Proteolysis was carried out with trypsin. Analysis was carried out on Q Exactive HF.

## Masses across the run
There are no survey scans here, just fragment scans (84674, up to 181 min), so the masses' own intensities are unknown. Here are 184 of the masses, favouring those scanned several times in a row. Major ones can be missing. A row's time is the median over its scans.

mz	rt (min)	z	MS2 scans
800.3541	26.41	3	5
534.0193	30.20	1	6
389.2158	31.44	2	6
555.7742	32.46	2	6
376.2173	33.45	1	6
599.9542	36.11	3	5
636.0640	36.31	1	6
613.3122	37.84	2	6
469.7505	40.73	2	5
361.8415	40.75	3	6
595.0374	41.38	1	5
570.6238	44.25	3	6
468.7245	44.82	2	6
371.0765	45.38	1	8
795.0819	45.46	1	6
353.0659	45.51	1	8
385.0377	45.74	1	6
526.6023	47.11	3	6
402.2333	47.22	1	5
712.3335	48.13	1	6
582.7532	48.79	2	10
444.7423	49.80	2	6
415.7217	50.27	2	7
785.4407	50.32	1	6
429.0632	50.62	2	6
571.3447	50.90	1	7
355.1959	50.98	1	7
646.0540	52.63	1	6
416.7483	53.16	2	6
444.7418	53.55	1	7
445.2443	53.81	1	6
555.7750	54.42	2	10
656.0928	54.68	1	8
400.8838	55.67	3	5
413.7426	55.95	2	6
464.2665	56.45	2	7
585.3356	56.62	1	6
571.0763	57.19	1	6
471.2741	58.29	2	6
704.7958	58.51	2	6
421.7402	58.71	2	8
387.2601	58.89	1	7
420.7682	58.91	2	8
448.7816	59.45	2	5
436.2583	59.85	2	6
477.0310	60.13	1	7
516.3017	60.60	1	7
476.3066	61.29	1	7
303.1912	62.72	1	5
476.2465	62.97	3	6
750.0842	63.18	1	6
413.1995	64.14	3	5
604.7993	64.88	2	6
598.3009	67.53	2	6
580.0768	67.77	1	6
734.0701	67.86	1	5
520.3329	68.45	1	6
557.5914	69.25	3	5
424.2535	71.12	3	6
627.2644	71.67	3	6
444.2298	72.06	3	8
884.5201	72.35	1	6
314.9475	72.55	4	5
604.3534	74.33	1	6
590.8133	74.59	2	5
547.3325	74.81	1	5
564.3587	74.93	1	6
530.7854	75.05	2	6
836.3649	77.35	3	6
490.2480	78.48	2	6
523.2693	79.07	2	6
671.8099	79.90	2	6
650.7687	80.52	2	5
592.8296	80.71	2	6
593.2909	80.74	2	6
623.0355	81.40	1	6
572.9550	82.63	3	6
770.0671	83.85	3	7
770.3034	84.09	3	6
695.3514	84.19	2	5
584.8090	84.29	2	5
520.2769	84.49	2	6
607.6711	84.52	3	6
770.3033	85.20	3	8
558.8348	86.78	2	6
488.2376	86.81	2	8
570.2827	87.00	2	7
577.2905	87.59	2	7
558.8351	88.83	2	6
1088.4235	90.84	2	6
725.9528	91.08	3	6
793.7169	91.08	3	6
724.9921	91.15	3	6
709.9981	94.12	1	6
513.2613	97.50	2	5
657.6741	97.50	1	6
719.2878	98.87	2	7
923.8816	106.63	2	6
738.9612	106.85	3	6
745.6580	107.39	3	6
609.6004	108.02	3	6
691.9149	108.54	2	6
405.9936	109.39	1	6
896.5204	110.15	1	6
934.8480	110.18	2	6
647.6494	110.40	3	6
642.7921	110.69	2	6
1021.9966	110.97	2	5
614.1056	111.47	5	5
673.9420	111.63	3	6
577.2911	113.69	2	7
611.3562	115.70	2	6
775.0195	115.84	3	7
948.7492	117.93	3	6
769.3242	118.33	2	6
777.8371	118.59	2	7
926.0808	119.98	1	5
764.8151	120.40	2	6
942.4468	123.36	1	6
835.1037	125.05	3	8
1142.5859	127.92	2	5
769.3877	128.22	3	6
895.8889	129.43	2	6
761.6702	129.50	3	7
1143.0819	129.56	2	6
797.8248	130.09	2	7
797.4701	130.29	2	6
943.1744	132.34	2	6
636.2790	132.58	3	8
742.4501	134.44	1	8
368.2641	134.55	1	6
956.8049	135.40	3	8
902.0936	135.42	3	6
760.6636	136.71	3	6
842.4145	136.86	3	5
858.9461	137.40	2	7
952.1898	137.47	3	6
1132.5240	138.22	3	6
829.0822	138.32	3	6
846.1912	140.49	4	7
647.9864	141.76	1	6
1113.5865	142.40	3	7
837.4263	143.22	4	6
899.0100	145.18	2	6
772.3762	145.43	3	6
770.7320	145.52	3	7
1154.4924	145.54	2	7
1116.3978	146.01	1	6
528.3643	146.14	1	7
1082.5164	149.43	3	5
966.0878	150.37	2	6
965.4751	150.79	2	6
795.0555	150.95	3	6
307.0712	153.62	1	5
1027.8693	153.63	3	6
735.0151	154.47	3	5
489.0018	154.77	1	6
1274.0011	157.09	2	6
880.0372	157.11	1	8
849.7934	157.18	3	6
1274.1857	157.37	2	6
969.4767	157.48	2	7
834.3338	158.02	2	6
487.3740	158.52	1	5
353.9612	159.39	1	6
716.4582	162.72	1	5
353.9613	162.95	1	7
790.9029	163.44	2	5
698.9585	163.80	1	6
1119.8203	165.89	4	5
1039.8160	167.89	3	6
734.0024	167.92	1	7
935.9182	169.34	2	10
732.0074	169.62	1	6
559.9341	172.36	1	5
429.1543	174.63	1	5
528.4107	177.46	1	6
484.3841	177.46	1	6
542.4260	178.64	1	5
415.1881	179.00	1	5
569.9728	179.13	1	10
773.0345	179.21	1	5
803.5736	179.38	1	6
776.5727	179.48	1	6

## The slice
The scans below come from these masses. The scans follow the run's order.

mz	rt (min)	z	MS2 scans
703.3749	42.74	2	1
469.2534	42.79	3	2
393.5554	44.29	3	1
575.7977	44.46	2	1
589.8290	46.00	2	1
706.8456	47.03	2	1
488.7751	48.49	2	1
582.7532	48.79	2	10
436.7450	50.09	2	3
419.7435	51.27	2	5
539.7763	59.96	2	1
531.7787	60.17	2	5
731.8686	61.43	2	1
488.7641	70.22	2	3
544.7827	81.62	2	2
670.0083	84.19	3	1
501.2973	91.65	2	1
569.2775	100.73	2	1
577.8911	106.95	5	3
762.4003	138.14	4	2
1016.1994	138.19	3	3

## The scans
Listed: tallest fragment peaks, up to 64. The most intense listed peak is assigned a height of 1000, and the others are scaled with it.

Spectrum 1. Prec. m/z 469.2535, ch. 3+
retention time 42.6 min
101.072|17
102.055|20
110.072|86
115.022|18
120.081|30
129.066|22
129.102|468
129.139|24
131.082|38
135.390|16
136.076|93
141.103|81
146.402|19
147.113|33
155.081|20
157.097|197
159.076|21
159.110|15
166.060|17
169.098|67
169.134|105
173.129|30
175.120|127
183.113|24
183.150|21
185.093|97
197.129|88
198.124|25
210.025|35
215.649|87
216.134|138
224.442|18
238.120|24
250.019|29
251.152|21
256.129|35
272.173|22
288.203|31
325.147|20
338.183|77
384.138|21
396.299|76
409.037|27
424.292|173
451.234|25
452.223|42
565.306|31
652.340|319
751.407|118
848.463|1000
Possible peptides:
1. SPASSKPVSINYR (firm, 99%)
Fragment annotation:
101.072|17 <none>
102.055|20 <none>
110.072|86 <none>
115.022|18 <none>
120.081|30 <none>
129.066|22 <none>
129.102|468 <none>
129.139|24 <none>
131.082|38 <internal AS-28>
135.390|16 <none>
136.076|93 <imm. Y>
141.103|81 <internal PA-28>
146.402|19 <none>
147.113|33 <none>
155.081|20 <none>
157.097|197 <a2>
159.076|21 <internal AS>
159.110|15 <none>
166.060|17 <none>
169.098|67 <internal PA>
169.134|105 <internal PV-28>
173.129|30 <none>
175.120|127 <y1>
183.113|24 <none>
183.150|21 <none>
185.093|97 <b2>
197.129|88 <internal PV>
198.124|25 <internal SK-18>
210.025|35 <none>
215.649|87 <none>
216.134|138 <internal SK>
224.442|18 <none>
238.120|24 <b3-18>
250.019|29 <none>
251.152|21 <none>
256.129|35 <b3>
272.173|22 <none>
288.203|31 <none>
325.147|20 <b4-18>
338.183|77 <y2>
384.138|21 <none>
396.299|76 <none>
409.037|27 <none>
424.292|173 <none>
451.234|25 <none>
452.223|42 <y3>
565.306|31 <y4>
652.340|319 <y5>
751.407|118 <y6>
848.463|1000 <y7>

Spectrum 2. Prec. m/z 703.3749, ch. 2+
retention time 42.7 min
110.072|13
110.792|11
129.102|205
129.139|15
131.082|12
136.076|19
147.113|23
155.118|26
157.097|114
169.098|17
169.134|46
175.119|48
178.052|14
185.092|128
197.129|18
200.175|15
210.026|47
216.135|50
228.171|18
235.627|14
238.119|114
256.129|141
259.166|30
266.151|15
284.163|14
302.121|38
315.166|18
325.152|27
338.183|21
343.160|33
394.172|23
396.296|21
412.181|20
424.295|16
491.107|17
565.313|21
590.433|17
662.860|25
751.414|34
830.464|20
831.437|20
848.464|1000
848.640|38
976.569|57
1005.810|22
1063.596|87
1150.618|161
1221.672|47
Same neutral mass as scan 1, in a different charge state and at about the same time. Shared peaks include that scan's b2, b3, y1, y2, y4, y6 and y7.
Possible peptides:
1. SPASSKPVSINYR (firm, 99%)
Fragment annotation:
110.072|13 <none>
110.792|11 <none>
129.102|205 <none>
129.139|15 <none>
131.082|12 <none>
136.076|19 <imm. Y>
147.113|23 <none>
155.118|26 <none>
157.097|114 <a2>
169.098|17 <internal PA>
169.134|46 <internal PV-28>
175.119|48 <y1>
178.052|14 <none>
185.092|128 <b2>
197.129|18 <internal PV>
200.175|15 <none>
210.026|47 <none>
216.135|50 <internal SK>
228.171|18 <none>
235.627|14 <none>
238.119|114 <b3-18>
256.129|141 <b3>
259.166|30 <none>
266.151|15 <internal PVS-18>
284.163|14 <internal PVS>
302.121|38 <none>
315.166|18 <a4>
325.152|27 <b4-18>
338.183|21 <y2>
343.160|33 <b4>
394.172|23 <none>
396.296|21 <none>
412.181|20 <b5-18>
424.295|16 <none>
491.107|17 <none>
565.313|21 <y4>
590.433|17 <none>
662.860|25 <none>
751.414|34 <y6>
830.464|20 <y7-18>
831.437|20 <y7-17>
848.464|1000 <y7>
848.640|38 <none>
976.569|57 <y8>
1005.810|22 <none>
1063.596|87 <y9>
1150.618|161 <y10>
1221.672|47 <y11>

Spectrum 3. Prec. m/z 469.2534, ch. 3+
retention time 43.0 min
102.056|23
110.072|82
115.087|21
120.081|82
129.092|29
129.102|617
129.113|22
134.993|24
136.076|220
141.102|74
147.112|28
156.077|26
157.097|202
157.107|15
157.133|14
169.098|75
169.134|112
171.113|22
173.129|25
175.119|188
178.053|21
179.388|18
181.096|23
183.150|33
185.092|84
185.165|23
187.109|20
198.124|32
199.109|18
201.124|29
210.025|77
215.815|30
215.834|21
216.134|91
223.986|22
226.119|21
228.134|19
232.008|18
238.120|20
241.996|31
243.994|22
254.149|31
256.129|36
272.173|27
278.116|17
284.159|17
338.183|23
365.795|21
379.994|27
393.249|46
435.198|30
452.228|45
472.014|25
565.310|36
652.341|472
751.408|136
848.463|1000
The same precursor as scan 1 and at about the same time. Shared peaks include scan 1's b3, y1, y2, y3, y4, y5, y6 and y7.
Possible peptides:
1. SPASSKPVSINYR (firm, 99%)
Fragment annotation:
102.056|23 <none>
110.072|82 <none>
115.087|21 <none>
120.081|82 <none>
129.092|29 <none>
129.102|617 <none>
129.113|22 <imm. R>
134.993|24 <none>
136.076|220 <imm. Y>
141.102|74 <internal PA-28>
147.112|28 <none>
156.077|26 <none>
157.097|202 <a2>
157.107|15 <y1-18>
157.133|14 <none>
169.098|75 <internal PA>
169.134|112 <none>
171.113|22 <none>
173.129|25 <internal SI-28>
175.119|188 <y1>
178.053|21 <none>
179.388|18 <none>
181.096|23 <none>
183.150|33 <none>
185.092|84 <b2>
185.165|23 <none>
187.109|20 <internal VS>
198.124|32 <internal SK-18>
199.109|18 <none>
201.124|29 <internal SI>
210.025|77 <none>
215.815|30 <none>
215.834|21 <none>
216.134|91 <internal SK>
223.986|22 <none>
226.119|21 <none>
228.134|19 <a3>
232.008|18 <none>
238.120|20 <b3-18>
241.996|31 <none>
243.994|22 <none>
254.149|31 <none>
256.129|36 <b3>
272.173|27 <none>
278.116|17 <none>
284.159|17 <internal PVS>
338.183|23 <y2>
365.795|21 <none>
379.994|27 <none>
393.249|46 <none>
435.198|30 <y3-17>
452.228|45 <y3>
472.014|25 <none>
565.310|36 <y4>
652.341|472 <y5>
751.408|136 <y6>
848.463|1000 <y7>

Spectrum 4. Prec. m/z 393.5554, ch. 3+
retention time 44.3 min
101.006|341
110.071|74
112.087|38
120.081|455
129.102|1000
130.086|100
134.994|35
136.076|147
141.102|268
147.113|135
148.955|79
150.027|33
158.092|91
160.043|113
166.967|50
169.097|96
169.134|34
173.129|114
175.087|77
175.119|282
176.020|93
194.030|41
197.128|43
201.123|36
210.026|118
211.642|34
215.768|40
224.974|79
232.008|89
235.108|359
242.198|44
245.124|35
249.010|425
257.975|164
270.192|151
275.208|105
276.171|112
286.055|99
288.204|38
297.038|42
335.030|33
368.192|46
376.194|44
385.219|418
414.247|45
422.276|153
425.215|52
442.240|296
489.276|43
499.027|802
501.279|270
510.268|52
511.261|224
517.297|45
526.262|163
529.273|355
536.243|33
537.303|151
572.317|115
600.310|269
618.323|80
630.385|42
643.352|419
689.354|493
Possible peptides:
1. RLDGSLDFKK (firm, 99%)
Fragment annotation:
101.006|341 <none>
110.071|74 <none>
112.087|38 <imm. R-17>
120.081|455 <imm. F>
129.102|1000 <y1-18>
130.086|100 <y1-17>
134.994|35 <none>
136.076|147 <none>
141.102|268 <none>
147.113|135 <y1>
148.955|79 <none>
150.027|33 <none>
158.092|91 <none>
160.043|113 <none>
166.967|50 <none>
169.097|96 <none>
169.134|34 <none>
173.129|114 <none>
175.087|77 <none>
175.119|282 <none>
176.020|93 <none>
194.030|41 <none>
197.128|43 <none>
201.123|36 <none>
210.026|118 <none>
211.642|34 <y3(2+)>
215.768|40 <none>
224.974|79 <none>
232.008|89 <none>
235.108|359 <none>
242.198|44 <a2>
245.124|35 <none>
249.010|425 <none>
257.975|164 <none>
270.192|151 <b2>
275.208|105 <y2>
276.171|112 <none>
286.055|99 <none>
288.204|38 <none>
297.038|42 <none>
335.030|33 <none>
368.192|46 <b3-17>
376.194|44 <none>
385.219|418 <b3>
414.247|45 <a4>
422.276|153 <y3>
425.215|52 <b4-17>
442.240|296 <b4>
489.276|43 <none>
499.027|802 <none>
501.279|270 <a5>
510.268|52 <none>
511.261|224 <b5-18>
517.297|45 <none>
526.262|163 <none>
529.273|355 <b5>
536.243|33 <none>
537.303|151 <y4>
572.317|115 <none>
600.310|269 <none>
618.323|80 <none>
630.385|42 <none>
643.352|419 <none>
689.354|493 <none>

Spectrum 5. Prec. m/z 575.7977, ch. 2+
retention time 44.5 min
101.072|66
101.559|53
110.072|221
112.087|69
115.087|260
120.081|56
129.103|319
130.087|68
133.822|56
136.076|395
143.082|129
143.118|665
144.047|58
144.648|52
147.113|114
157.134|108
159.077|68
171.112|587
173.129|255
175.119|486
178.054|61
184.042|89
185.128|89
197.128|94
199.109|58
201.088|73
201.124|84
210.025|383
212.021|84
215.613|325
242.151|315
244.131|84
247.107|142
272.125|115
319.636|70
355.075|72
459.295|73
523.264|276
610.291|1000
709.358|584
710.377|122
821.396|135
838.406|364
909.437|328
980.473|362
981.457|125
Possible peptides:
1. AVAAEVSGAYGR (firm, 99%)
Fragment annotation:
101.072|66 <none>
101.559|53 <none>
110.072|221 <none>
112.087|69 <imm. R-17>
115.087|260 <internal AA-28>
120.081|56 <none>
129.103|319 <none>
130.087|68 <none>
133.822|56 <none>
136.076|395 <imm. Y>
143.082|129 <internal AA>
143.118|665 <a2>
144.047|58 <none>
144.648|52 <none>
147.113|114 <none>
157.134|108 <none>
159.077|68 <none>
171.112|587 <b2>
173.129|255 <none>
175.119|486 <y1>
178.054|61 <none>
184.042|89 <none>
185.128|89 <none>
197.128|94 <none>
199.109|58 <none>
201.088|73 <internal AE>
201.124|84 <none>
210.025|383 <none>
212.021|84 <none>
215.613|325 <none>
242.151|315 <b3>
244.131|84 <none>
247.107|142 <none>
272.125|115 <internal AAE>
319.636|70 <none>
355.075|72 <none>
459.295|73 <none>
523.264|276 <y5>
610.291|1000 <y6>
709.358|584 <y7>
710.377|122 <none>
821.396|135 <none>
838.406|364 <y8>
909.437|328 <y9>
980.473|362 <y10>
981.457|125 <none>

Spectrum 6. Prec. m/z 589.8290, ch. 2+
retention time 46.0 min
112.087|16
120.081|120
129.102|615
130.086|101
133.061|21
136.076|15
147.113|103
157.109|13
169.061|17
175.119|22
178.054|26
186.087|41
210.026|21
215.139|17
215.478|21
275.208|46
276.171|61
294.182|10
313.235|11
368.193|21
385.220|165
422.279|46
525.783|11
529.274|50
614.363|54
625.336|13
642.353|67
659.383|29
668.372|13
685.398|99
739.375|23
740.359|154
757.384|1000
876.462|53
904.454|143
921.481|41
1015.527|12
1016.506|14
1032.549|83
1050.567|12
Same neutral mass as scan 4, in a different charge state, but 2 min later. The peaks in common include that scan's b3, b5, y1, y2 and y3.
Possible peptides:
1. RLDGSLDFKK (firm, 99%)
Fragment annotation:
112.087|16 <imm. R-17>
120.081|120 <imm. F>
129.102|615 <y1-18>
130.086|101 <y1-17>
133.061|21 <none>
136.076|15 <none>
147.113|103 <y1>
157.109|13 <none>
169.061|17 <none>
175.119|22 <none>
178.054|26 <none>
186.087|41 <none>
210.026|21 <none>
215.139|17 <none>
215.478|21 <none>
275.208|46 <y2>
276.171|61 <internal FK>
294.182|10 <none>
313.235|11 <none>
368.193|21 <b3-17>
385.220|165 <b3>
422.279|46 <y3>
525.783|11 <none>
529.274|50 <b5>
614.363|54 <a6>
625.336|13 <b6-17>
642.353|67 <b6>
659.383|29 <none>
668.372|13 <none>
685.398|99 <none>
739.375|23 <b7-18>
740.359|154 <b7-17>
757.384|1000 <b7>
876.462|53 <a8>
904.454|143 <b8>
921.481|41 <none>
1015.527|12 <b9-17>
1016.506|14 <none>
1032.549|83 <b9>
1050.567|12 <none>

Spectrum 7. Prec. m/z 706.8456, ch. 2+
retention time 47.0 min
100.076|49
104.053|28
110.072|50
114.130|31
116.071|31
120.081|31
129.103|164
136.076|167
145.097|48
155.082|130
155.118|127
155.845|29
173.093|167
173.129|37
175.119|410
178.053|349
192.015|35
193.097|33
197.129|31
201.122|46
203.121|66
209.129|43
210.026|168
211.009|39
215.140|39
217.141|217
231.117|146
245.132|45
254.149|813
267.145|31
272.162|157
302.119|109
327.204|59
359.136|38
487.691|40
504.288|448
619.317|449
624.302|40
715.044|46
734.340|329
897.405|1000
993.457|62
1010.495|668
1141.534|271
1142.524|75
Possible peptides:
1. ATVMLYDDSNKR (firm, 99%)
Fragment annotation:
100.076|49 <none>
104.053|28 <imm. M>
110.072|50 <none>
114.130|31 <none>
116.071|31 <none>
120.081|31 <none>
129.103|164 <none>
136.076|167 <imm. Y>
145.097|48 <a2>
155.082|130 <b2-18>
155.118|127 <none>
155.845|29 <none>
173.093|167 <b2>
173.129|37 <internal TV-28>
175.119|410 <y1>
178.053|349 <none>
192.015|35 <none>
193.097|33 <none>
197.129|31 <none>
201.122|46 <internal TV>
203.121|66 <internal VM-28>
209.129|43 <none>
210.026|168 <none>
211.009|39 <none>
215.140|39 <none>
217.141|217 <none>
231.117|146 <internal VM>
245.132|45 <internal ML>
254.149|813 <b3-18>
267.145|31 <none>
272.162|157 <b3>
302.119|109 <none>
327.204|59 <none>
359.136|38 <none>
487.691|40 <none>
504.288|448 <y4>
619.317|449 <y5>
624.302|40 <none>
715.044|46 <none>
734.340|329 <y6>
897.405|1000 <y7>
993.457|62 <y8-17>
1010.495|668 <y8>
1141.534|271 <y9>
1142.524|75 <none>

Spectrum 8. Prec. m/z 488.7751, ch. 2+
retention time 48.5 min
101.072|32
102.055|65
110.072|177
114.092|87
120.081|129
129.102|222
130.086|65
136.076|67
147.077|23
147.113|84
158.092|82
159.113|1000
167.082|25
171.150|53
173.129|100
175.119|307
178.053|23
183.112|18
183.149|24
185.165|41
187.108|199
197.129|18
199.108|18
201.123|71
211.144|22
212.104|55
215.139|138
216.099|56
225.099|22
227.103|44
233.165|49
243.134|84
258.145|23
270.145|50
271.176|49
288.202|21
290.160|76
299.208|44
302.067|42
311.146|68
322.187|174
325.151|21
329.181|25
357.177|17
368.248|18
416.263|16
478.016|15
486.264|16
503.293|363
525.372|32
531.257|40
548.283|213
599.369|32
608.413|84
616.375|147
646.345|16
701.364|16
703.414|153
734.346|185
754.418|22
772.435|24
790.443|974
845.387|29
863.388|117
Possible peptides:
1. SVSSISQLR (firm, 99%)
Fragment annotation:
101.072|32 <imm. Q>
102.055|65 <none>
110.072|177 <none>
114.092|87 <none>
120.081|129 <none>
129.102|222 <none>
130.086|65 <none>
136.076|67 <none>
147.077|23 <none>
147.113|84 <none>
158.092|82 <y1-17>
159.113|1000 <a2>
167.082|25 <none>
171.150|53 <none>
173.129|100 <internal SI-28>
175.119|307 <y1>
178.053|23 <none>
183.112|18 <internal SI-18>
183.149|24 <none>
185.165|41 <none>
187.108|199 <b2>
197.129|18 <none>
199.108|18 <none>
201.123|71 <internal SI>
211.144|22 <none>
212.104|55 <none>
215.139|138 <none>
216.099|56 <internal SQ>
225.099|22 <none>
227.103|44 <none>
233.165|49 <none>
243.134|84 <none>
258.145|23 <none>
270.145|50 <none>
271.176|49 <y2-17>
288.202|21 <y2>
290.160|76 <none>
299.208|44 <none>
302.067|42 <none>
311.146|68 <none>
322.187|174 <none>
325.151|21 <none>
329.181|25 <internal ISQ>
357.177|17 <none>
368.248|18 <none>
416.263|16 <y3>
478.016|15 <none>
486.264|16 <y4-17>
503.293|363 <y4>
525.372|32 <none>
531.257|40 <none>
548.283|213 <none>
599.369|32 <none>
608.413|84 <none>
616.375|147 <y5>
646.345|16 <none>
701.364|16 <none>
703.414|153 <y6>
734.346|185 <none>
754.418|22 <none>
772.435|24 <y7-18>
790.443|974 <y7>
845.387|29 <none>
863.388|117 <none>

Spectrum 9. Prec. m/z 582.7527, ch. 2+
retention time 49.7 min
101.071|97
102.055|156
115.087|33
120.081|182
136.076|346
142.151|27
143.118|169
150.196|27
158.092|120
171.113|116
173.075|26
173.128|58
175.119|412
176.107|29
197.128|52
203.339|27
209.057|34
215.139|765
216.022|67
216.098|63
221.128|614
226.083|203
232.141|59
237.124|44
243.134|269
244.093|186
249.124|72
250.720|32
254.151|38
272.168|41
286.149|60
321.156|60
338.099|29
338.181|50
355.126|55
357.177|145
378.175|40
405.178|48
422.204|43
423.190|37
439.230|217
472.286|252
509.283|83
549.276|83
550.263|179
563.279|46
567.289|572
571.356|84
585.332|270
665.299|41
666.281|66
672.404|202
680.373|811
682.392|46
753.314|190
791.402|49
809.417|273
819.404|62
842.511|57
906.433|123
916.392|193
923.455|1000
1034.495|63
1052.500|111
Possible peptides:
1. TFYSCTTEGR (good, 90%)
Fragment annotation:
101.071|97 <none>
102.055|156 <imm. E>
115.087|33 <none>
120.081|182 <imm. F>
136.076|346 <imm. Y>
142.151|27 <none>
143.118|169 <none>
150.196|27 <none>
158.092|120 <y1-17>
171.113|116 <none>
173.075|26 <none>
173.128|58 <none>
175.119|412 <y1>
176.107|29 <none>
197.128|52 <none>
203.339|27 <none>
209.057|34 <none>
215.139|765 <none>
216.022|67 <none>
216.098|63 <none>
221.128|614 <a2>
226.083|203 <none>
232.141|59 <y2>
237.124|44 <none>
243.134|269 <none>
244.093|186 <none>
249.124|72 <b2>
250.720|32 <none>
254.151|38 <none>
272.168|41 <none>
286.149|60 <none>
321.156|60 <none>
338.099|29 <none>
338.181|50 <none>
355.126|55 <none>
357.177|145 <none>
378.175|40 <none>
405.178|48 <none>
422.204|43 <none>
423.190|37 <none>
439.230|217 <none>
472.286|252 <none>
509.283|83 <none>
549.276|83 <none>
550.263|179 <none>
563.279|46 <y5>
567.289|572 <none>
571.356|84 <none>
585.332|270 <none>
665.299|41 <none>
666.281|66 <none>
672.404|202 <none>
680.373|811 <none>
682.392|46 <none>
753.314|190 <y7>
791.402|49 <none>
809.417|273 <none>
819.404|62 <none>
842.511|57 <none>
906.433|123 <none>
916.392|193 <y8>
923.455|1000 <none>
1034.495|63 <none>
1052.500|111 <none>

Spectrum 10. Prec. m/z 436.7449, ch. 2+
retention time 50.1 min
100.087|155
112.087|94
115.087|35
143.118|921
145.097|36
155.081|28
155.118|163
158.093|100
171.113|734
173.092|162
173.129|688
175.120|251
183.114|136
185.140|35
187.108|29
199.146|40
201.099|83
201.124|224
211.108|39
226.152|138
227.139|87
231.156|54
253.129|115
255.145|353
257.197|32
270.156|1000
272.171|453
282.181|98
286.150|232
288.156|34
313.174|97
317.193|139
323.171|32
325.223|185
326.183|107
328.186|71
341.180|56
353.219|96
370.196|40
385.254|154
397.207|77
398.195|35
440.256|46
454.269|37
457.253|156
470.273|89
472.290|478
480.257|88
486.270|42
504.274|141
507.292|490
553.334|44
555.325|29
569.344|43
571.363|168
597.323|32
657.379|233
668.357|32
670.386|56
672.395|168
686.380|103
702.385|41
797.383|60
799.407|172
Possible peptides:
1. (+42.01)-KEPVTTR (fair, 65%)
2. K(+42.01)EPVTTR (speculative, 20%)
These differ only in where the modification sits.
Fragment annotation under the best match:
100.087|155 <none>
112.087|94 <imm. R-17>
115.087|35 <none>
143.118|921 <a1>
145.097|36 <none>
155.081|28 <none>
155.118|163 <none>
158.093|100 <y1-17>
171.113|734 <b1>
173.092|162 <none>
173.129|688 <none>
175.120|251 <y1>
183.114|136 <none>
185.140|35 <none>
187.108|29 <none>
199.146|40 <none>
201.099|83 <none>
201.124|224 <none>
211.108|39 <none>
226.152|138 <none>
227.139|87 <none>
231.156|54 <none>
253.129|115 <none>
255.145|353 <none>
257.197|32 <none>
270.156|1000 <none>
272.171|453 <none>
282.181|98 <none>
286.150|232 <none>
288.156|34 <none>
313.174|97 <none>
317.193|139 <none>
323.171|32 <none>
325.223|185 <none>
326.183|107 <none>
328.186|71 <none>
341.180|56 <b6-17(2+)>
353.219|96 <none>
370.196|40 <none>
385.254|154 <none>
397.207|77 <b3>
398.195|35 <none>
440.256|46 <none>
454.269|37 <none>
457.253|156 <none>
470.273|89 <none>
472.290|478 <none>
480.257|88 <none>
486.270|42 <none>
504.274|141 <none>
507.292|490 <none>
553.334|44 <none>
555.325|29 <y5-18>
569.344|43 <none>
571.363|168 <none>
597.323|32 <b5>
657.379|233 <none>
668.357|32 <none>
670.386|56 <none>
672.395|168 <none>
686.380|103 <none>
702.385|41 <y6>
797.383|60 <none>
799.407|172 <none>

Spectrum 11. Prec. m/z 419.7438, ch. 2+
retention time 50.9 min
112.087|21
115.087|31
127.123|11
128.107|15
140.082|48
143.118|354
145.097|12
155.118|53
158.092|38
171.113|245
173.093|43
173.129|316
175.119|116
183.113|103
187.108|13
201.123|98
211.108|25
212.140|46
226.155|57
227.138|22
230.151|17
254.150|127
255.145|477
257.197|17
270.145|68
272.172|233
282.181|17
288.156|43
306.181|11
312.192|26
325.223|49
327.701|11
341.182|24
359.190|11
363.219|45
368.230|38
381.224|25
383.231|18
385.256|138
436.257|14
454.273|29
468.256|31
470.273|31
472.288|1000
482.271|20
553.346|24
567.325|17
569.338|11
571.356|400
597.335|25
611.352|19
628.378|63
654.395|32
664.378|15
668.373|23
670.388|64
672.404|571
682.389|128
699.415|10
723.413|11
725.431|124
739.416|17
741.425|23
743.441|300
Possible peptides:
1. VGPPELAR (tentative, 60%)
2. PATVPTPR (speculative, 5%)
3. none of these (speculative, 35%)
Another sequence also explains some of the peaks.
Fragment annotation under the best match:
112.087|21 <imm. R-17>
115.087|31 <none>
127.123|11 <none>
128.107|15 <none>
140.082|48 <none>
143.118|354 <none>
145.097|12 <none>
155.118|53 <none>
158.092|38 <y1-17>
171.113|245 <none>
173.093|43 <none>
173.129|316 <none>
175.119|116 <y1>
183.113|103 <none>
187.108|13 <none>
201.123|98 <none>
211.108|25 <none>
212.140|46 <none>
226.155|57 <a3>
227.138|22 <none>
230.151|17 <none>
254.150|127 <b3>
255.145|477 <none>
257.197|17 <none>
270.145|68 <none>
272.172|233 <none>
282.181|17 <none>
288.156|43 <none>
306.181|11 <none>
312.192|26 <none>
325.223|49 <none>
327.701|11 <none>
341.182|24 <none>
359.190|11 <none>
363.219|45 <none>
368.230|38 <none>
381.224|25 <none>
383.231|18 <none>
385.256|138 <none>
436.257|14 <none>
454.273|29 <none>
468.256|31 <none>
470.273|31 <y4-18>
472.288|1000 <none>
482.271|20 <none>
553.346|24 <none>
567.325|17 <y5-18>
569.338|11 <none>
571.356|400 <none>
597.335|25 <none>
611.352|19 <none>
628.378|63 <none>
654.395|32 <none>
664.378|15 <none>
668.373|23 <none>
670.388|64 <none>
672.404|571 <none>
682.389|128 <y6>
699.415|10 <none>
723.413|11 <none>
725.431|124 <none>
739.416|17 <y7>
741.425|23 <none>
743.441|300 <none>

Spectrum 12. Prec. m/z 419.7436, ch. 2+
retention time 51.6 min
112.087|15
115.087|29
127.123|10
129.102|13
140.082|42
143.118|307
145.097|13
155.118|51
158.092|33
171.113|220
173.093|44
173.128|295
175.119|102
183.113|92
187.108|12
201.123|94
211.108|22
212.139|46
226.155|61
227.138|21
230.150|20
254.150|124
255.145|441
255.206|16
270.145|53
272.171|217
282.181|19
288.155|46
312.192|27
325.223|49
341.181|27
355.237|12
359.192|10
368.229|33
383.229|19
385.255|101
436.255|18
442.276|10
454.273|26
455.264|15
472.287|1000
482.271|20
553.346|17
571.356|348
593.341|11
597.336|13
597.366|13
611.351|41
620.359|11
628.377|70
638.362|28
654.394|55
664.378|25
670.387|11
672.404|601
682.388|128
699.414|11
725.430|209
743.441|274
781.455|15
Possible peptides:
1. VGPPELAR (tentative, 55%)
2. QLPDLPR (speculative, 20%)
3. none of these (speculative, 25%)
Another sequence also explains some of the peaks.
Fragment annotation under the best match:
112.087|15 <imm. R-17>
115.087|29 <none>
127.123|10 <none>
129.102|13 <a2>
140.082|42 <none>
143.118|307 <none>
145.097|13 <none>
155.118|51 <none>
158.092|33 <y1-17>
171.113|220 <none>
173.093|44 <none>
173.128|295 <none>
175.119|102 <y1>
183.113|92 <none>
187.108|12 <none>
201.123|94 <none>
211.108|22 <none>
212.139|46 <none>
226.155|61 <a3>
227.138|21 <none>
230.150|20 <none>
254.150|124 <b3>
255.145|441 <none>
255.206|16 <none>
270.145|53 <none>
272.171|217 <none>
282.181|19 <none>
288.155|46 <none>
312.192|27 <none>
325.223|49 <none>
341.181|27 <none>
355.237|12 <none>
359.192|10 <none>
368.229|33 <none>
383.229|19 <none>
385.255|101 <none>
436.255|18 <none>
442.276|10 <none>
454.273|26 <none>
455.264|15 <none>
472.287|1000 <none>
482.271|20 <none>
553.346|17 <none>
571.356|348 <none>
593.341|11 <none>
597.336|13 <none>
597.366|13 <none>
611.351|41 <none>
620.359|11 <none>
628.377|70 <none>
638.362|28 <none>
654.394|55 <none>
664.378|25 <none>
670.387|11 <none>
672.404|601 <none>
682.388|128 <y6>
699.414|11 <none>
725.430|209 <none>
743.441|274 <none>
781.455|15 <none>

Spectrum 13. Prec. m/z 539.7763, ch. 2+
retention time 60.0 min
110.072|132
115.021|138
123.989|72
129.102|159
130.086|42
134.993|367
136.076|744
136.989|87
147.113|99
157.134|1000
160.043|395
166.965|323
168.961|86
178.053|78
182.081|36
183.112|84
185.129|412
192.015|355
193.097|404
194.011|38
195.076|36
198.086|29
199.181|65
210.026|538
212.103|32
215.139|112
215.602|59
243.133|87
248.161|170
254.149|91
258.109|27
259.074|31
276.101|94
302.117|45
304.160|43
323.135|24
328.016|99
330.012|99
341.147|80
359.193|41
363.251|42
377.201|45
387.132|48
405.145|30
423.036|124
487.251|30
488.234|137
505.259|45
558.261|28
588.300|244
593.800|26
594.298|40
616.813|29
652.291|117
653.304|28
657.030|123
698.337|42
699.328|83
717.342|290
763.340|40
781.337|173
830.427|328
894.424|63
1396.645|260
Possible peptides:
1. ALLEM(+15.99)QQ(+0.98)TK (firm, 98%)
Fragment annotation:
110.072|132 <none>
115.021|138 <none>
123.989|72 <none>
129.102|159 <y1-18>
130.086|42 <y1-17>
134.993|367 <none>
136.076|744 <none>
136.989|87 <none>
147.113|99 <y1>
157.134|1000 <a2>
160.043|395 <none>
166.965|323 <none>
168.961|86 <none>
178.053|78 <none>
182.081|36 <none>
183.112|84 <none>
185.129|412 <b2>
192.015|355 <none>
193.097|404 <none>
194.011|38 <none>
195.076|36 <none>
198.086|29 <none>
199.181|65 <none>
210.026|538 <none>
212.103|32 <none>
215.139|112 <none>
215.602|59 <none>
243.133|87 <none>
248.161|170 <y2>
254.149|91 <none>
258.109|27 <none>
259.074|31 <none>
276.101|94 <none>
302.117|45 <none>
304.160|43 <none>
323.135|24 <none>
328.016|99 <none>
330.012|99 <none>
341.147|80 <none>
359.193|41 <y3-18>
363.251|42 <none>
377.201|45 <y3>
387.132|48 <internal EM(+15.99)Q-18>
405.145|30 <internal EM(+15.99)Q>
423.036|124 <none>
487.251|30 <y4-18>
488.234|137 <y4-17>
505.259|45 <y4>
558.261|28 <none>
588.300|244 <y5-64>
593.800|26 <none>
594.298|40 <none>
616.813|29 <none>
652.291|117 <y5>
653.304|28 <none>
657.030|123 <none>
698.337|42 <none>
699.328|83 <none>
717.342|290 <y6-64>
763.340|40 <y6-18>
781.337|173 <y6>
830.427|328 <y7-64>
894.424|63 <y7>
1396.645|260 <none>

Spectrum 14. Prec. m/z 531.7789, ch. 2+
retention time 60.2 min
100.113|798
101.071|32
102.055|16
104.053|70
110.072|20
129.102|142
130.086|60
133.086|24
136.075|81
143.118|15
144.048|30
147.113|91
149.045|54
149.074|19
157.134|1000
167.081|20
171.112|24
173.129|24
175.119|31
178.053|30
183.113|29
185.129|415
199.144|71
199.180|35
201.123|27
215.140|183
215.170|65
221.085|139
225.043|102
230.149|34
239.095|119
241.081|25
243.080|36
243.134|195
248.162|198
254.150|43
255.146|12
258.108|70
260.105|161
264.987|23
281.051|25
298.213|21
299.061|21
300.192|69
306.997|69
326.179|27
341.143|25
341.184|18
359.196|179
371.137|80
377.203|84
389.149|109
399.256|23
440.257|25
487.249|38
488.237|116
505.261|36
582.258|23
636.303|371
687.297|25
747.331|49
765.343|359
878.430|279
Compared with scan 13, this peptide measures about 15.99 Da lighter. The peaks in common include that scan's b2, y1, y2, y3 and y4. Shifted by that mass: scan 13's y5 to 636.303, y6 to 765.343, y7 to 878.430.
Possible peptides:
1. ALLEMQQ(+0.98)TK (firm, 98%)
Fragment annotation:
100.113|798 <none>
101.071|32 <imm. Q>
102.055|16 <imm. E>
104.053|70 <imm. M>
110.072|20 <none>
129.102|142 <y1-18>
130.086|60 <y1-17>
133.086|24 <none>
136.075|81 <none>
143.118|15 <none>
144.048|30 <none>
147.113|91 <y1>
149.045|54 <none>
149.074|19 <none>
157.134|1000 <a2>
167.081|20 <none>
171.112|24 <none>
173.129|24 <none>
175.119|31 <none>
178.053|30 <none>
183.113|29 <none>
185.129|415 <b2>
199.144|71 <none>
199.180|35 <none>
201.123|27 <none>
215.140|183 <internal LE-28>
215.170|65 <none>
221.085|139 <none>
225.043|102 <none>
230.149|34 <y2-18>
239.095|119 <none>
241.081|25 <none>
243.080|36 <none>
243.134|195 <internal LE>
248.162|198 <y2>
254.150|43 <none>
255.146|12 <none>
258.108|70 <internal QQ(+0.98)>
260.105|161 <internal MQ>
264.987|23 <none>
281.051|25 <none>
298.213|21 <b3>
299.061|21 <none>
300.192|69 <none>
306.997|69 <none>
326.179|27 <none>
341.143|25 <none>
341.184|18 <none>
359.196|179 <y3-18>
371.137|80 <internal EMQ-18>
377.203|84 <y3>
389.149|109 <internal EMQ>
399.256|23 <none>
440.257|25 <none>
487.249|38 <y4-18>
488.237|116 <y4-17>
505.261|36 <y4>
582.258|23 <none>
636.303|371 <y5>
687.297|25 <none>
747.331|49 <y6-18>
765.343|359 <y6>
878.430|279 <y7>

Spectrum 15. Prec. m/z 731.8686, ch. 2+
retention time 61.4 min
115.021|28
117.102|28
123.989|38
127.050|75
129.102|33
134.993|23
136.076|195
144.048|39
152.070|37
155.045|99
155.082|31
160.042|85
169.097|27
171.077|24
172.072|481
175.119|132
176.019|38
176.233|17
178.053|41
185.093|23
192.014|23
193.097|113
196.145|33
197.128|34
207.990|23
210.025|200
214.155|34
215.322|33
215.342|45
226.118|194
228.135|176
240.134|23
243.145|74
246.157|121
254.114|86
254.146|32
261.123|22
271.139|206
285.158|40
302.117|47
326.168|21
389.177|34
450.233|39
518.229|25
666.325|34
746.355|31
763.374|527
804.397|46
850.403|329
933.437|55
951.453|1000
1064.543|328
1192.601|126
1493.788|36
Possible peptides:
1. GNVQITSPYQEAR (firm, 99%)
Fragment annotation:
115.021|28 <none>
117.102|28 <none>
123.989|38 <none>
127.050|75 <none>
129.102|33 <none>
134.993|23 <none>
136.076|195 <imm. Y>
144.048|39 <none>
152.070|37 <none>
155.045|99 <b2-17>
155.082|31 <none>
160.042|85 <none>
169.097|27 <none>
171.077|24 <none>
172.072|481 <b2>
175.119|132 <y1>
176.019|38 <none>
176.233|17 <none>
178.053|41 <none>
185.093|23 <internal SP>
192.014|23 <none>
193.097|113 <none>
196.145|33 <none>
197.128|34 <none>
207.990|23 <none>
210.025|200 <none>
214.155|34 <none>
215.322|33 <none>
215.342|45 <none>
226.118|194 <none>
228.135|176 <internal VQ>
240.134|23 <none>
243.145|74 <a3>
246.157|121 <y2>
254.114|86 <b3-17>
254.146|32 <none>
261.123|22 <internal PY>
271.139|206 <b3>
285.158|40 <none>
302.117|47 <none>
326.168|21 <none>
389.177|34 <none>
450.233|39 <none>
518.229|25 <internal PYQE>
666.325|34 <y5>
746.355|31 <y6-17>
763.374|527 <y6>
804.397|46 <none>
850.403|329 <y7>
933.437|55 <y8-18>
951.453|1000 <y8>
1064.543|328 <y9>
1192.601|126 <y10>
1493.788|36 <none>

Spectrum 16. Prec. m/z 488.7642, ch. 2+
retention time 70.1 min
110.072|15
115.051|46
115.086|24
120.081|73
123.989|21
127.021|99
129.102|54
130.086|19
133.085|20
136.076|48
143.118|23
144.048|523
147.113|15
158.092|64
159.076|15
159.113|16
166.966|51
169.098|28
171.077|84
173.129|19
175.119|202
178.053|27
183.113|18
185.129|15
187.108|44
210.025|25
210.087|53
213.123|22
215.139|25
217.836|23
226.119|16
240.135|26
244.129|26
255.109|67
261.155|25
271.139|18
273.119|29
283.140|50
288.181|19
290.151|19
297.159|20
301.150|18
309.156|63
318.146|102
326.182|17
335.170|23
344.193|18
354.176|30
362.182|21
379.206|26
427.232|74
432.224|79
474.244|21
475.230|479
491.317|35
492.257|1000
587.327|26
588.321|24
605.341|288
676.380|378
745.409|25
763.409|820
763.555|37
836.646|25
Possible peptides:
1. GGVSAIP(+15.99)GFR (good, 90%)
Fragment annotation:
110.072|15 <none>
115.051|46 <b2>
115.086|24 <none>
120.081|73 <imm. F>
123.989|21 <none>
127.021|99 <none>
129.102|54 <none>
130.086|19 <none>
133.085|20 <none>
136.076|48 <none>
143.118|23 <none>
144.048|523 <none>
147.113|15 <none>
158.092|64 <y1-17>
159.076|15 <internal SA>
159.113|16 <internal VS-28>
166.966|51 <none>
169.098|28 <internal VS-18>
171.077|84 <internal P(+15.99)G>
173.129|19 <none>
175.119|202 <y1>
178.053|27 <none>
183.113|18 <none>
185.129|15 <internal AI>
187.108|44 <internal VS>
210.025|25 <none>
210.087|53 <none>
213.123|22 <none>
215.139|25 <none>
217.836|23 <none>
226.119|16 <internal GVS-18>
240.135|26 <none>
244.129|26 <internal GVS>
255.109|67 <none>
261.155|25 <none>
271.139|18 <none>
273.119|29 <none>
283.140|50 <b4-18>
288.181|19 <none>
290.151|19 <none>
297.159|20 <none>
301.150|18 <b4>
309.156|63 <none>
318.146|102 <internal P(+15.99)GF>
326.182|17 <none>
335.170|23 <none>
344.193|18 <none>
354.176|30 <b5-18>
362.182|21 <y3-17>
379.206|26 <y3>
427.232|74 <none>
432.224|79 <none>
474.244|21 <y4-18>
475.230|479 <y4-17>
491.317|35 <none>
492.257|1000 <y4>
587.327|26 <none>
588.321|24 <y5-17>
605.341|288 <y5>
676.380|378 <y6>
745.409|25 <y7-18>
763.409|820 <y7>
763.555|37 <none>
836.646|25 <none>

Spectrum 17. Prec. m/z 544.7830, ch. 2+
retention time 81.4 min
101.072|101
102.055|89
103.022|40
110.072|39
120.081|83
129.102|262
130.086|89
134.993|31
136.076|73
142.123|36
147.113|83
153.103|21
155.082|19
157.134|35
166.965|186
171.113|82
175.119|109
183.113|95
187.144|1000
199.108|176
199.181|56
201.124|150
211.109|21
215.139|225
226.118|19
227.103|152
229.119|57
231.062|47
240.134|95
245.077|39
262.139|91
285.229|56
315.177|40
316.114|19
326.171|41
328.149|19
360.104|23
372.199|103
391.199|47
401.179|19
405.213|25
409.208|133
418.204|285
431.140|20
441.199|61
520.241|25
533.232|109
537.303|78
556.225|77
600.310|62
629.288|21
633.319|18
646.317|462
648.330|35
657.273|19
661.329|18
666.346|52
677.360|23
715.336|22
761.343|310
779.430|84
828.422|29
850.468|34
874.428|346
Possible peptides:
1. TLIDLDDQR (firm, 99%)
Fragment annotation:
101.072|101 <imm. Q>
102.055|89 <none>
103.022|40 <none>
110.072|39 <none>
120.081|83 <none>
129.102|262 <none>
130.086|89 <none>
134.993|31 <none>
136.076|73 <none>
142.123|36 <none>
147.113|83 <none>
153.103|21 <none>
155.082|19 <none>
157.134|35 <none>
166.965|186 <none>
171.113|82 <none>
175.119|109 <y1>
183.113|95 <none>
187.144|1000 <a2>
199.108|176 <none>
199.181|56 <none>
201.124|150 <internal ID-28>
211.109|21 <none>
215.139|225 <b2>
226.118|19 <none>
227.103|152 <none>
229.119|57 <internal ID>
231.062|47 <internal DD>
240.134|95 <none>
245.077|39 <none>
262.139|91 <none>
285.229|56 <none>
315.177|40 <none>
316.114|19 <none>
326.171|41 <none>
328.149|19 <none>
360.104|23 <none>
372.199|103 <none>
391.199|47 <none>
401.179|19 <y3-17>
405.213|25 <none>
409.208|133 <none>
418.204|285 <y3>
431.140|20 <none>
441.199|61 <none>
520.241|25 <none>
533.232|109 <y4>
537.303|78 <none>
556.225|77 <none>
600.310|62 <none>
629.288|21 <y5-17>
633.319|18 <none>
646.317|462 <y5>
648.330|35 <none>
657.273|19 <none>
661.329|18 <none>
666.346|52 <none>
677.360|23 <none>
715.336|22 <none>
761.343|310 <y6>
779.430|84 <none>
828.422|29 <none>
850.468|34 <none>
874.428|346 <y7>

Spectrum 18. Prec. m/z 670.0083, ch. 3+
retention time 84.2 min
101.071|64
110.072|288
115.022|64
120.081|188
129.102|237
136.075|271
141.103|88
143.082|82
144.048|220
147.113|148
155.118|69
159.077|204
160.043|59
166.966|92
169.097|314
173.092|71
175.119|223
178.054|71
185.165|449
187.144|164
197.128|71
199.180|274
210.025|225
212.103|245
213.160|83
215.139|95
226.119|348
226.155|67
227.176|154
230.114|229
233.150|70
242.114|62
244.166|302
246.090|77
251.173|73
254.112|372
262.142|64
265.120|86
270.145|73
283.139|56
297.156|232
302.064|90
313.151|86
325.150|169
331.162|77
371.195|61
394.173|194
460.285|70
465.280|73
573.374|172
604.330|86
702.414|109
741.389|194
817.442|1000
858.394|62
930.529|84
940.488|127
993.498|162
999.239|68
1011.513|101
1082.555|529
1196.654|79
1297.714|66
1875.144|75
Possible peptides:
1. (-17.03)-QAAASATQTIAAAQHATSTPK (good, 90%)
Fragment annotation:
101.071|64 <imm. Q>
110.072|288 <imm. H>
115.022|64 <none>
120.081|188 <none>
129.102|237 <y1-18>
136.075|271 <none>
141.103|88 <none>
143.082|82 <none>
144.048|220 <none>
147.113|148 <y1>
155.118|69 <none>
159.077|204 <none>
160.043|59 <none>
166.966|92 <none>
169.097|314 <none>
173.092|71 <none>
175.119|223 <none>
178.054|71 <none>
185.165|449 <none>
187.144|164 <none>
197.128|71 <none>
199.180|274 <none>
210.025|225 <none>
212.103|245 <internal AAS-18>
213.160|83 <none>
215.139|95 <none>
226.119|348 <a3>
226.155|67 <y2-18>
227.176|154 <none>
230.114|229 <internal AAS>
233.150|70 <none>
242.114|62 <none>
244.166|302 <y2>
246.090|77 <none>
251.173|73 <none>
254.112|372 <b3>
262.142|64 <none>
265.120|86 <none>
270.145|73 <none>
283.139|56 <none>
297.156|232 <a4>
302.064|90 <none>
313.151|86 <internal TQT-18>
325.150|169 <b4>
331.162|77 <internal TQT>
371.195|61 <y7(2+)>
394.173|194 <b5-18>
460.285|70 <none>
465.280|73 <none>
573.374|172 <none>
604.330|86 <y6>
702.414|109 <none>
741.389|194 <y7>
817.442|1000 <none>
858.394|62 <none>
930.529|84 <none>
940.488|127 <y9>
993.498|162 <y10-18>
999.239|68 <none>
1011.513|101 <y10>
1082.555|529 <y11>
1196.654|79 <none>
1297.714|66 <none>
1875.144|75 <none>

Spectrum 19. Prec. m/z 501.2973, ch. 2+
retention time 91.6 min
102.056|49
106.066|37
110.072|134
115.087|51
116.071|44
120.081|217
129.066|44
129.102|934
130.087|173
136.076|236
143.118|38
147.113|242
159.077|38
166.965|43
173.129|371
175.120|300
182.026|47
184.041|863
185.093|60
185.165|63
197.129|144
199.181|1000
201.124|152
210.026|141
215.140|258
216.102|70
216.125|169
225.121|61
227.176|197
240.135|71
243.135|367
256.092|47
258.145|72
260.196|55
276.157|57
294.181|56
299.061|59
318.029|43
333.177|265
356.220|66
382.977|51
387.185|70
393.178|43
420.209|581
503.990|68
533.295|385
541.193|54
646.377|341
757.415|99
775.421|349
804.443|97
Possible peptides:
1. LLEILSGEK (firm, 99%)
Fragment annotation:
102.056|49 <imm. E>
106.066|37 <none>
110.072|134 <none>
115.087|51 <none>
116.071|44 <none>
120.081|217 <none>
129.066|44 <none>
129.102|934 <y1-18>
130.087|173 <y1-17>
136.076|236 <none>
143.118|38 <none>
147.113|242 <y1>
159.077|38 <none>
166.965|43 <none>
173.129|371 <internal LS-28>
175.120|300 <none>
182.026|47 <none>
184.041|863 <none>
185.093|60 <none>
185.165|63 <none>
197.129|144 <none>
199.181|1000 <a2>
201.124|152 <internal LS>
210.026|141 <none>
215.140|258 <internal LE-28>
216.102|70 <none>
216.125|169 <none>
225.121|61 <none>
227.176|197 <b2>
240.135|71 <none>
243.135|367 <internal LE>
256.092|47 <none>
258.145|72 <y2-18>
260.196|55 <none>
276.157|57 <y2>
294.181|56 <none>
299.061|59 <none>
318.029|43 <none>
333.177|265 <y3>
356.220|66 <b3>
382.977|51 <none>
387.185|70 <internal LSGE>
393.178|43 <none>
420.209|581 <y4>
503.990|68 <none>
533.295|385 <y5>
541.193|54 <none>
646.377|341 <y6>
757.415|99 <y7-18>
775.421|349 <y7>
804.443|97 <none>

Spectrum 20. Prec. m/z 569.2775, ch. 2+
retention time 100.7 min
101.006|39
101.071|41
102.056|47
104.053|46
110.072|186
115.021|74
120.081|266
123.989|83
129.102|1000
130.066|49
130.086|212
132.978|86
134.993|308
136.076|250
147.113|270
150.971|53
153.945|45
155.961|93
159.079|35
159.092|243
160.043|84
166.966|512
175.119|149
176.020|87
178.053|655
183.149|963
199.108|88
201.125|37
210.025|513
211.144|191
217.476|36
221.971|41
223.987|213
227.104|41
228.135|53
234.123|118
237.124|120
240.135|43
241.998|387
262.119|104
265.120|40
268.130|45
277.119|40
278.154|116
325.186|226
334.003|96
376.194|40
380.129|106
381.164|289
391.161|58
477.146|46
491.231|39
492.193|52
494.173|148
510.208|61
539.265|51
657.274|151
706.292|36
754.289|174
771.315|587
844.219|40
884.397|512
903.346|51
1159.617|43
Possible peptides:
1. GVPLNFECMK (good, 90%)
Fragment annotation:
101.006|39 <none>
101.071|41 <none>
102.056|47 <imm. E>
104.053|46 <imm. M>
110.072|186 <none>
115.021|74 <none>
120.081|266 <imm. F>
123.989|83 <none>
129.102|1000 <a2>
130.066|49 <none>
130.086|212 <y1-17>
132.978|86 <none>
134.993|308 <none>
136.076|250 <none>
147.113|270 <y1>
150.971|53 <none>
153.945|45 <none>
155.961|93 <none>
159.079|35 <none>
159.092|243 <none>
160.043|84 <none>
166.966|512 <none>
175.119|149 <none>
176.020|87 <none>
178.053|655 <none>
183.149|963 <none>
199.108|88 <none>
201.125|37 <none>
210.025|513 <none>
211.144|191 <none>
217.476|36 <none>
221.971|41 <none>
223.987|213 <none>
227.104|41 <none>
228.135|53 <none>
234.123|118 <none>
237.124|120 <none>
240.135|43 <none>
241.998|387 <none>
262.119|104 <none>
265.120|40 <none>
268.130|45 <none>
277.119|40 <none>
278.154|116 <y2>
325.186|226 <internal PLN>
334.003|96 <none>
376.194|40 <none>
380.129|106 <internal FEC>
381.164|289 <y3>
391.161|58 <internal NFE>
477.146|46 <none>
491.231|39 <y8(2+)>
492.193|52 <y4-18>
494.173|148 <internal NFEC>
510.208|61 <y4>
539.265|51 <none>
657.274|151 <y5>
706.292|36 <none>
754.289|174 <y6-17>
771.315|587 <y6>
844.219|40 <none>
884.397|512 <y7>
903.346|51 <none>
1159.617|43 <none>

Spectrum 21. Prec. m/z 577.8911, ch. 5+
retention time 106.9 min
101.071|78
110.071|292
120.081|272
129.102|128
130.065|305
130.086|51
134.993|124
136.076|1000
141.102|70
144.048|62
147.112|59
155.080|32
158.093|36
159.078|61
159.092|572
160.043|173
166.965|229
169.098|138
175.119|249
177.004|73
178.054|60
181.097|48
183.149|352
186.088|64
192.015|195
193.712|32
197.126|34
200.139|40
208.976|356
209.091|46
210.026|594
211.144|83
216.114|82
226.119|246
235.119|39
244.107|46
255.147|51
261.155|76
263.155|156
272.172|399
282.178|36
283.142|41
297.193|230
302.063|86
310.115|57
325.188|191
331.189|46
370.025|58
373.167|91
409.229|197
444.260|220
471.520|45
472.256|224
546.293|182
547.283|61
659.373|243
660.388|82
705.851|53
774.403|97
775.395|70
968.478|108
Possible peptides:
1. PAGVFYQGWSATPIANGSLGHDIHHPR (good, 90%)
Fragment annotation:
101.071|78 <imm. Q>
110.071|292 <imm. H>
120.081|272 <imm. F>
129.102|128 <none>
130.065|305 <none>
130.086|51 <none>
134.993|124 <none>
136.076|1000 <imm. Y>
141.102|70 <a2>
144.048|62 <none>
147.112|59 <none>
155.080|32 <none>
158.093|36 <y1-17>
159.078|61 <internal SA>
159.092|572 <imm. W>
160.043|173 <none>
166.965|229 <none>
169.098|138 <b2>
175.119|249 <y1>
177.004|73 <none>
178.054|60 <none>
181.097|48 <none>
183.149|352 <internal PI-28>
186.088|64 <internal QG>
192.015|195 <none>
193.712|32 <none>
197.126|34 <none>
200.139|40 <none>
208.976|356 <none>
209.091|46 <none>
210.026|594 <none>
211.144|83 <internal PI>
216.114|82 <internal GW-28>
226.119|246 <b3>
235.119|39 <internal HP>
244.107|46 <internal GW>
255.147|51 <y2-17>
261.155|76 <none>
263.155|156 <none>
272.172|399 <y2>
282.178|36 <none>
283.142|41 <none>
297.193|230 <a4>
302.063|86 <none>
310.115|57 <internal GHD>
325.188|191 <b4>
331.189|46 <none>
370.025|58 <none>
373.167|91 <none>
409.229|197 <y3>
444.260|220 <a5>
471.520|45 <none>
472.256|224 <b5>
546.293|182 <y4>
547.283|61 <none>
659.373|243 <y5>
660.388|82 <none>
705.851|53 <y13(2+)>
774.403|97 <y6>
775.395|70 <none>
968.478|108 <y8>

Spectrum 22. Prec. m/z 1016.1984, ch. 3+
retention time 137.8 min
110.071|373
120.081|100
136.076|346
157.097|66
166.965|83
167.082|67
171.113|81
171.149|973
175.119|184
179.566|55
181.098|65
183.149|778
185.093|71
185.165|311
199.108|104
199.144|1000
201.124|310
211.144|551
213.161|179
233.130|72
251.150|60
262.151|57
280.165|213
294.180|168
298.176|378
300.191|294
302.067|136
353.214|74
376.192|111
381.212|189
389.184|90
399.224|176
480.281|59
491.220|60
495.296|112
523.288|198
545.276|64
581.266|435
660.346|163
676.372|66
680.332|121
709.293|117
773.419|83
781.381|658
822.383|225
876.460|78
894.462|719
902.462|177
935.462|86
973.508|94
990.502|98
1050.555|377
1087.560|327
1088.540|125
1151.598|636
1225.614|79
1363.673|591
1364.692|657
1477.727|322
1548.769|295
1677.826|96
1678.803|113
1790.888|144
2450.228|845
Possible peptides:
1. VVTPLSPPTNLHLEANPDTGVLTVSW(+3.99)ER (good, 85%)
2. none of these (speculative, 15%)
Fragment annotation:
110.071|373 <imm. H>
120.081|100 <none>
136.076|346 <none>
157.097|66 <internal GV>
166.965|83 <none>
167.082|67 <internal SP-18>
171.113|81 <internal TP-28>
171.149|973 <a2>
175.119|184 <y1>
179.566|55 <none>
181.098|65 <internal TP-18>
183.149|778 <internal PL-28>
185.093|71 <internal SP>
185.165|311 <internal VL-28>
199.108|104 <internal TP>
199.144|1000 <b2>
201.124|310 <internal VT>
211.144|551 <internal PL>
213.161|179 <internal VL>
233.130|72 <none>
251.150|60 <internal LH>
262.151|57 <none>
280.165|213 <internal VTP-18>
294.180|168 <none>
298.176|378 <internal VTP>
300.191|294 <b3>
302.067|136 <none>
353.214|74 <none>
376.192|111 <none>
381.212|189 <none>
389.184|90 <none>
399.224|176 <internal TPLS>
480.281|59 <none>
491.220|60 <none>
495.296|112 <none>
523.288|198 <internal PPTNL>
545.276|64 <none>
581.266|435 <y4>
660.346|163 <internal PPTNLH>
676.372|66 <internal PTNLHL>
680.332|121 <y5>
709.293|117 <none>
773.419|83 <none>
781.381|658 <y6>
822.383|225 <none>
876.460|78 <y7-18>
894.462|719 <y7>
902.462|177 <none>
935.462|86 <none>
973.508|94 <none>
990.502|98 <b19-17(2+)>
1050.555|377 <y9>
1087.560|327 <none>
1088.540|125 <none>
1151.598|636 <y10>
1225.614|79 <y22(2+)>
1363.673|591 <y12>
1364.692|657 <none>
1477.727|322 <y13>
1548.769|295 <y14>
1677.826|96 <none>
1678.803|113 <none>
1790.888|144 <y16>
2450.228|845 <y22>

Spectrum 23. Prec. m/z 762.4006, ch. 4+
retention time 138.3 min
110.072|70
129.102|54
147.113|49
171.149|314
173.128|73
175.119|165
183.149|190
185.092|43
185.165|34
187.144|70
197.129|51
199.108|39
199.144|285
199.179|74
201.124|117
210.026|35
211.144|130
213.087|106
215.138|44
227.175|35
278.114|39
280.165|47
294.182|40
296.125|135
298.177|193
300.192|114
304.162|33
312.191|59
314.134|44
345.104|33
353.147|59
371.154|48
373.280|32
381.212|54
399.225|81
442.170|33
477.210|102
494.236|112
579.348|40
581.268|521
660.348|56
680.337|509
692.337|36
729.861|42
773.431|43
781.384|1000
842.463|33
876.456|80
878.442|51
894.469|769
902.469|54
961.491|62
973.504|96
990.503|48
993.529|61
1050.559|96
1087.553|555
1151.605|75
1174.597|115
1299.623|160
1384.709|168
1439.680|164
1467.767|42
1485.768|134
Possible peptides:
1. VVTPLSPPTNLHLEANPDTGVLTVSW(+3.99)ER (tentative, 40%)
2. none of these (tentative, 60%)
Fragment annotation:
110.072|70 <imm. H>
129.102|54 <none>
147.113|49 <none>
171.149|314 <a2>
173.128|73 <internal VT-28>
175.119|165 <y1>
183.149|190 <internal PL-28>
185.092|43 <internal SP>
185.165|34 <none>
187.144|70 <internal LT-28>
197.129|51 <internal LT-18>
199.108|39 <internal TP>
199.144|285 <b2>
199.179|74 <none>
201.124|117 <internal VT>
210.026|35 <none>
211.144|130 <internal PL>
213.087|106 <internal PD>
215.138|44 <internal LT>
227.175|35 <none>
278.114|39 <internal SW(+3.99)>
280.165|47 <internal VTP-18>
294.182|40 <internal TPL-18>
296.125|135 <internal PDT-18>
298.177|193 <internal VTP>
300.192|114 <b3>
304.162|33 <y2>
312.191|59 <internal TPL>
314.134|44 <internal PDT>
345.104|33 <none>
353.147|59 <none>
371.154|48 <internal PDTG>
373.280|32 <none>
381.212|54 <none>
399.225|81 <internal TPLS>
442.170|33 <none>
477.210|102 <y3-17>
494.236|112 <y3>
579.348|40 <b6-18>
581.268|521 <y4>
660.348|56 <internal PPTNLH>
680.337|509 <y5>
692.337|36 <none>
729.861|42 <none>
773.431|43 <none>
781.384|1000 <y6>
842.463|33 <b16(2+)>
876.456|80 <y7-18>
878.442|51 <none>
894.469|769 <y7>
902.469|54 <none>
961.491|62 <none>
973.504|96 <none>
990.503|48 <b19-17(2+)>
993.529|61 <y8>
1050.559|96 <y9>
1087.553|555 <none>
1151.605|75 <y10>
1174.597|115 <none>
1299.623|160 <none>
1384.709|168 <none>
1439.680|164 <none>
1467.767|42 <none>
1485.768|134 <none>

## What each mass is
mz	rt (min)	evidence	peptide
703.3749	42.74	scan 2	SPASSKPVSINYR
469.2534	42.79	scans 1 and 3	SPASSKPVSINYR
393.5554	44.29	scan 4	RLDGSLDFKK
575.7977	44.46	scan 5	AVAAEVSGAYGR
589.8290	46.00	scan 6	RLDGSLDFKK
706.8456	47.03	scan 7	ATVMLYDDSNKR
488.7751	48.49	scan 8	SVSSISQLR
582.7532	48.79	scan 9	TFYSCTTEGR
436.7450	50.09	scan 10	(+42.01)-KEPVTTR (site uncertain)
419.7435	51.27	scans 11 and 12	VGPPELAR (uncertain)
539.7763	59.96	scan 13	ALLEM(+15.99)QQ(+0.98)TK
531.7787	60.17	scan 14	ALLEMQQ(+0.98)TK
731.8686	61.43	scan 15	GNVQITSPYQEAR
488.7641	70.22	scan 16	GGVSAIP(+15.99)GFR
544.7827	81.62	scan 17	TLIDLDDQR
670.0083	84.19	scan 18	(-17.03)-QAAASATQTIAAAQHATSTPK
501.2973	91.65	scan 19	LLEILSGEK
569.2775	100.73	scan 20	GVPLNFECMK
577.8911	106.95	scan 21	PAGVFYQGWSATPIANGSLGHDIHHPR
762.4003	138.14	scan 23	VVTPLSPPTNLHLEANPDTGVLTVSW(+3.99)ER (only a guess)
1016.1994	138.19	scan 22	VVTPLSPPTNLHLEANPDTGVLTVSW(+3.99)ER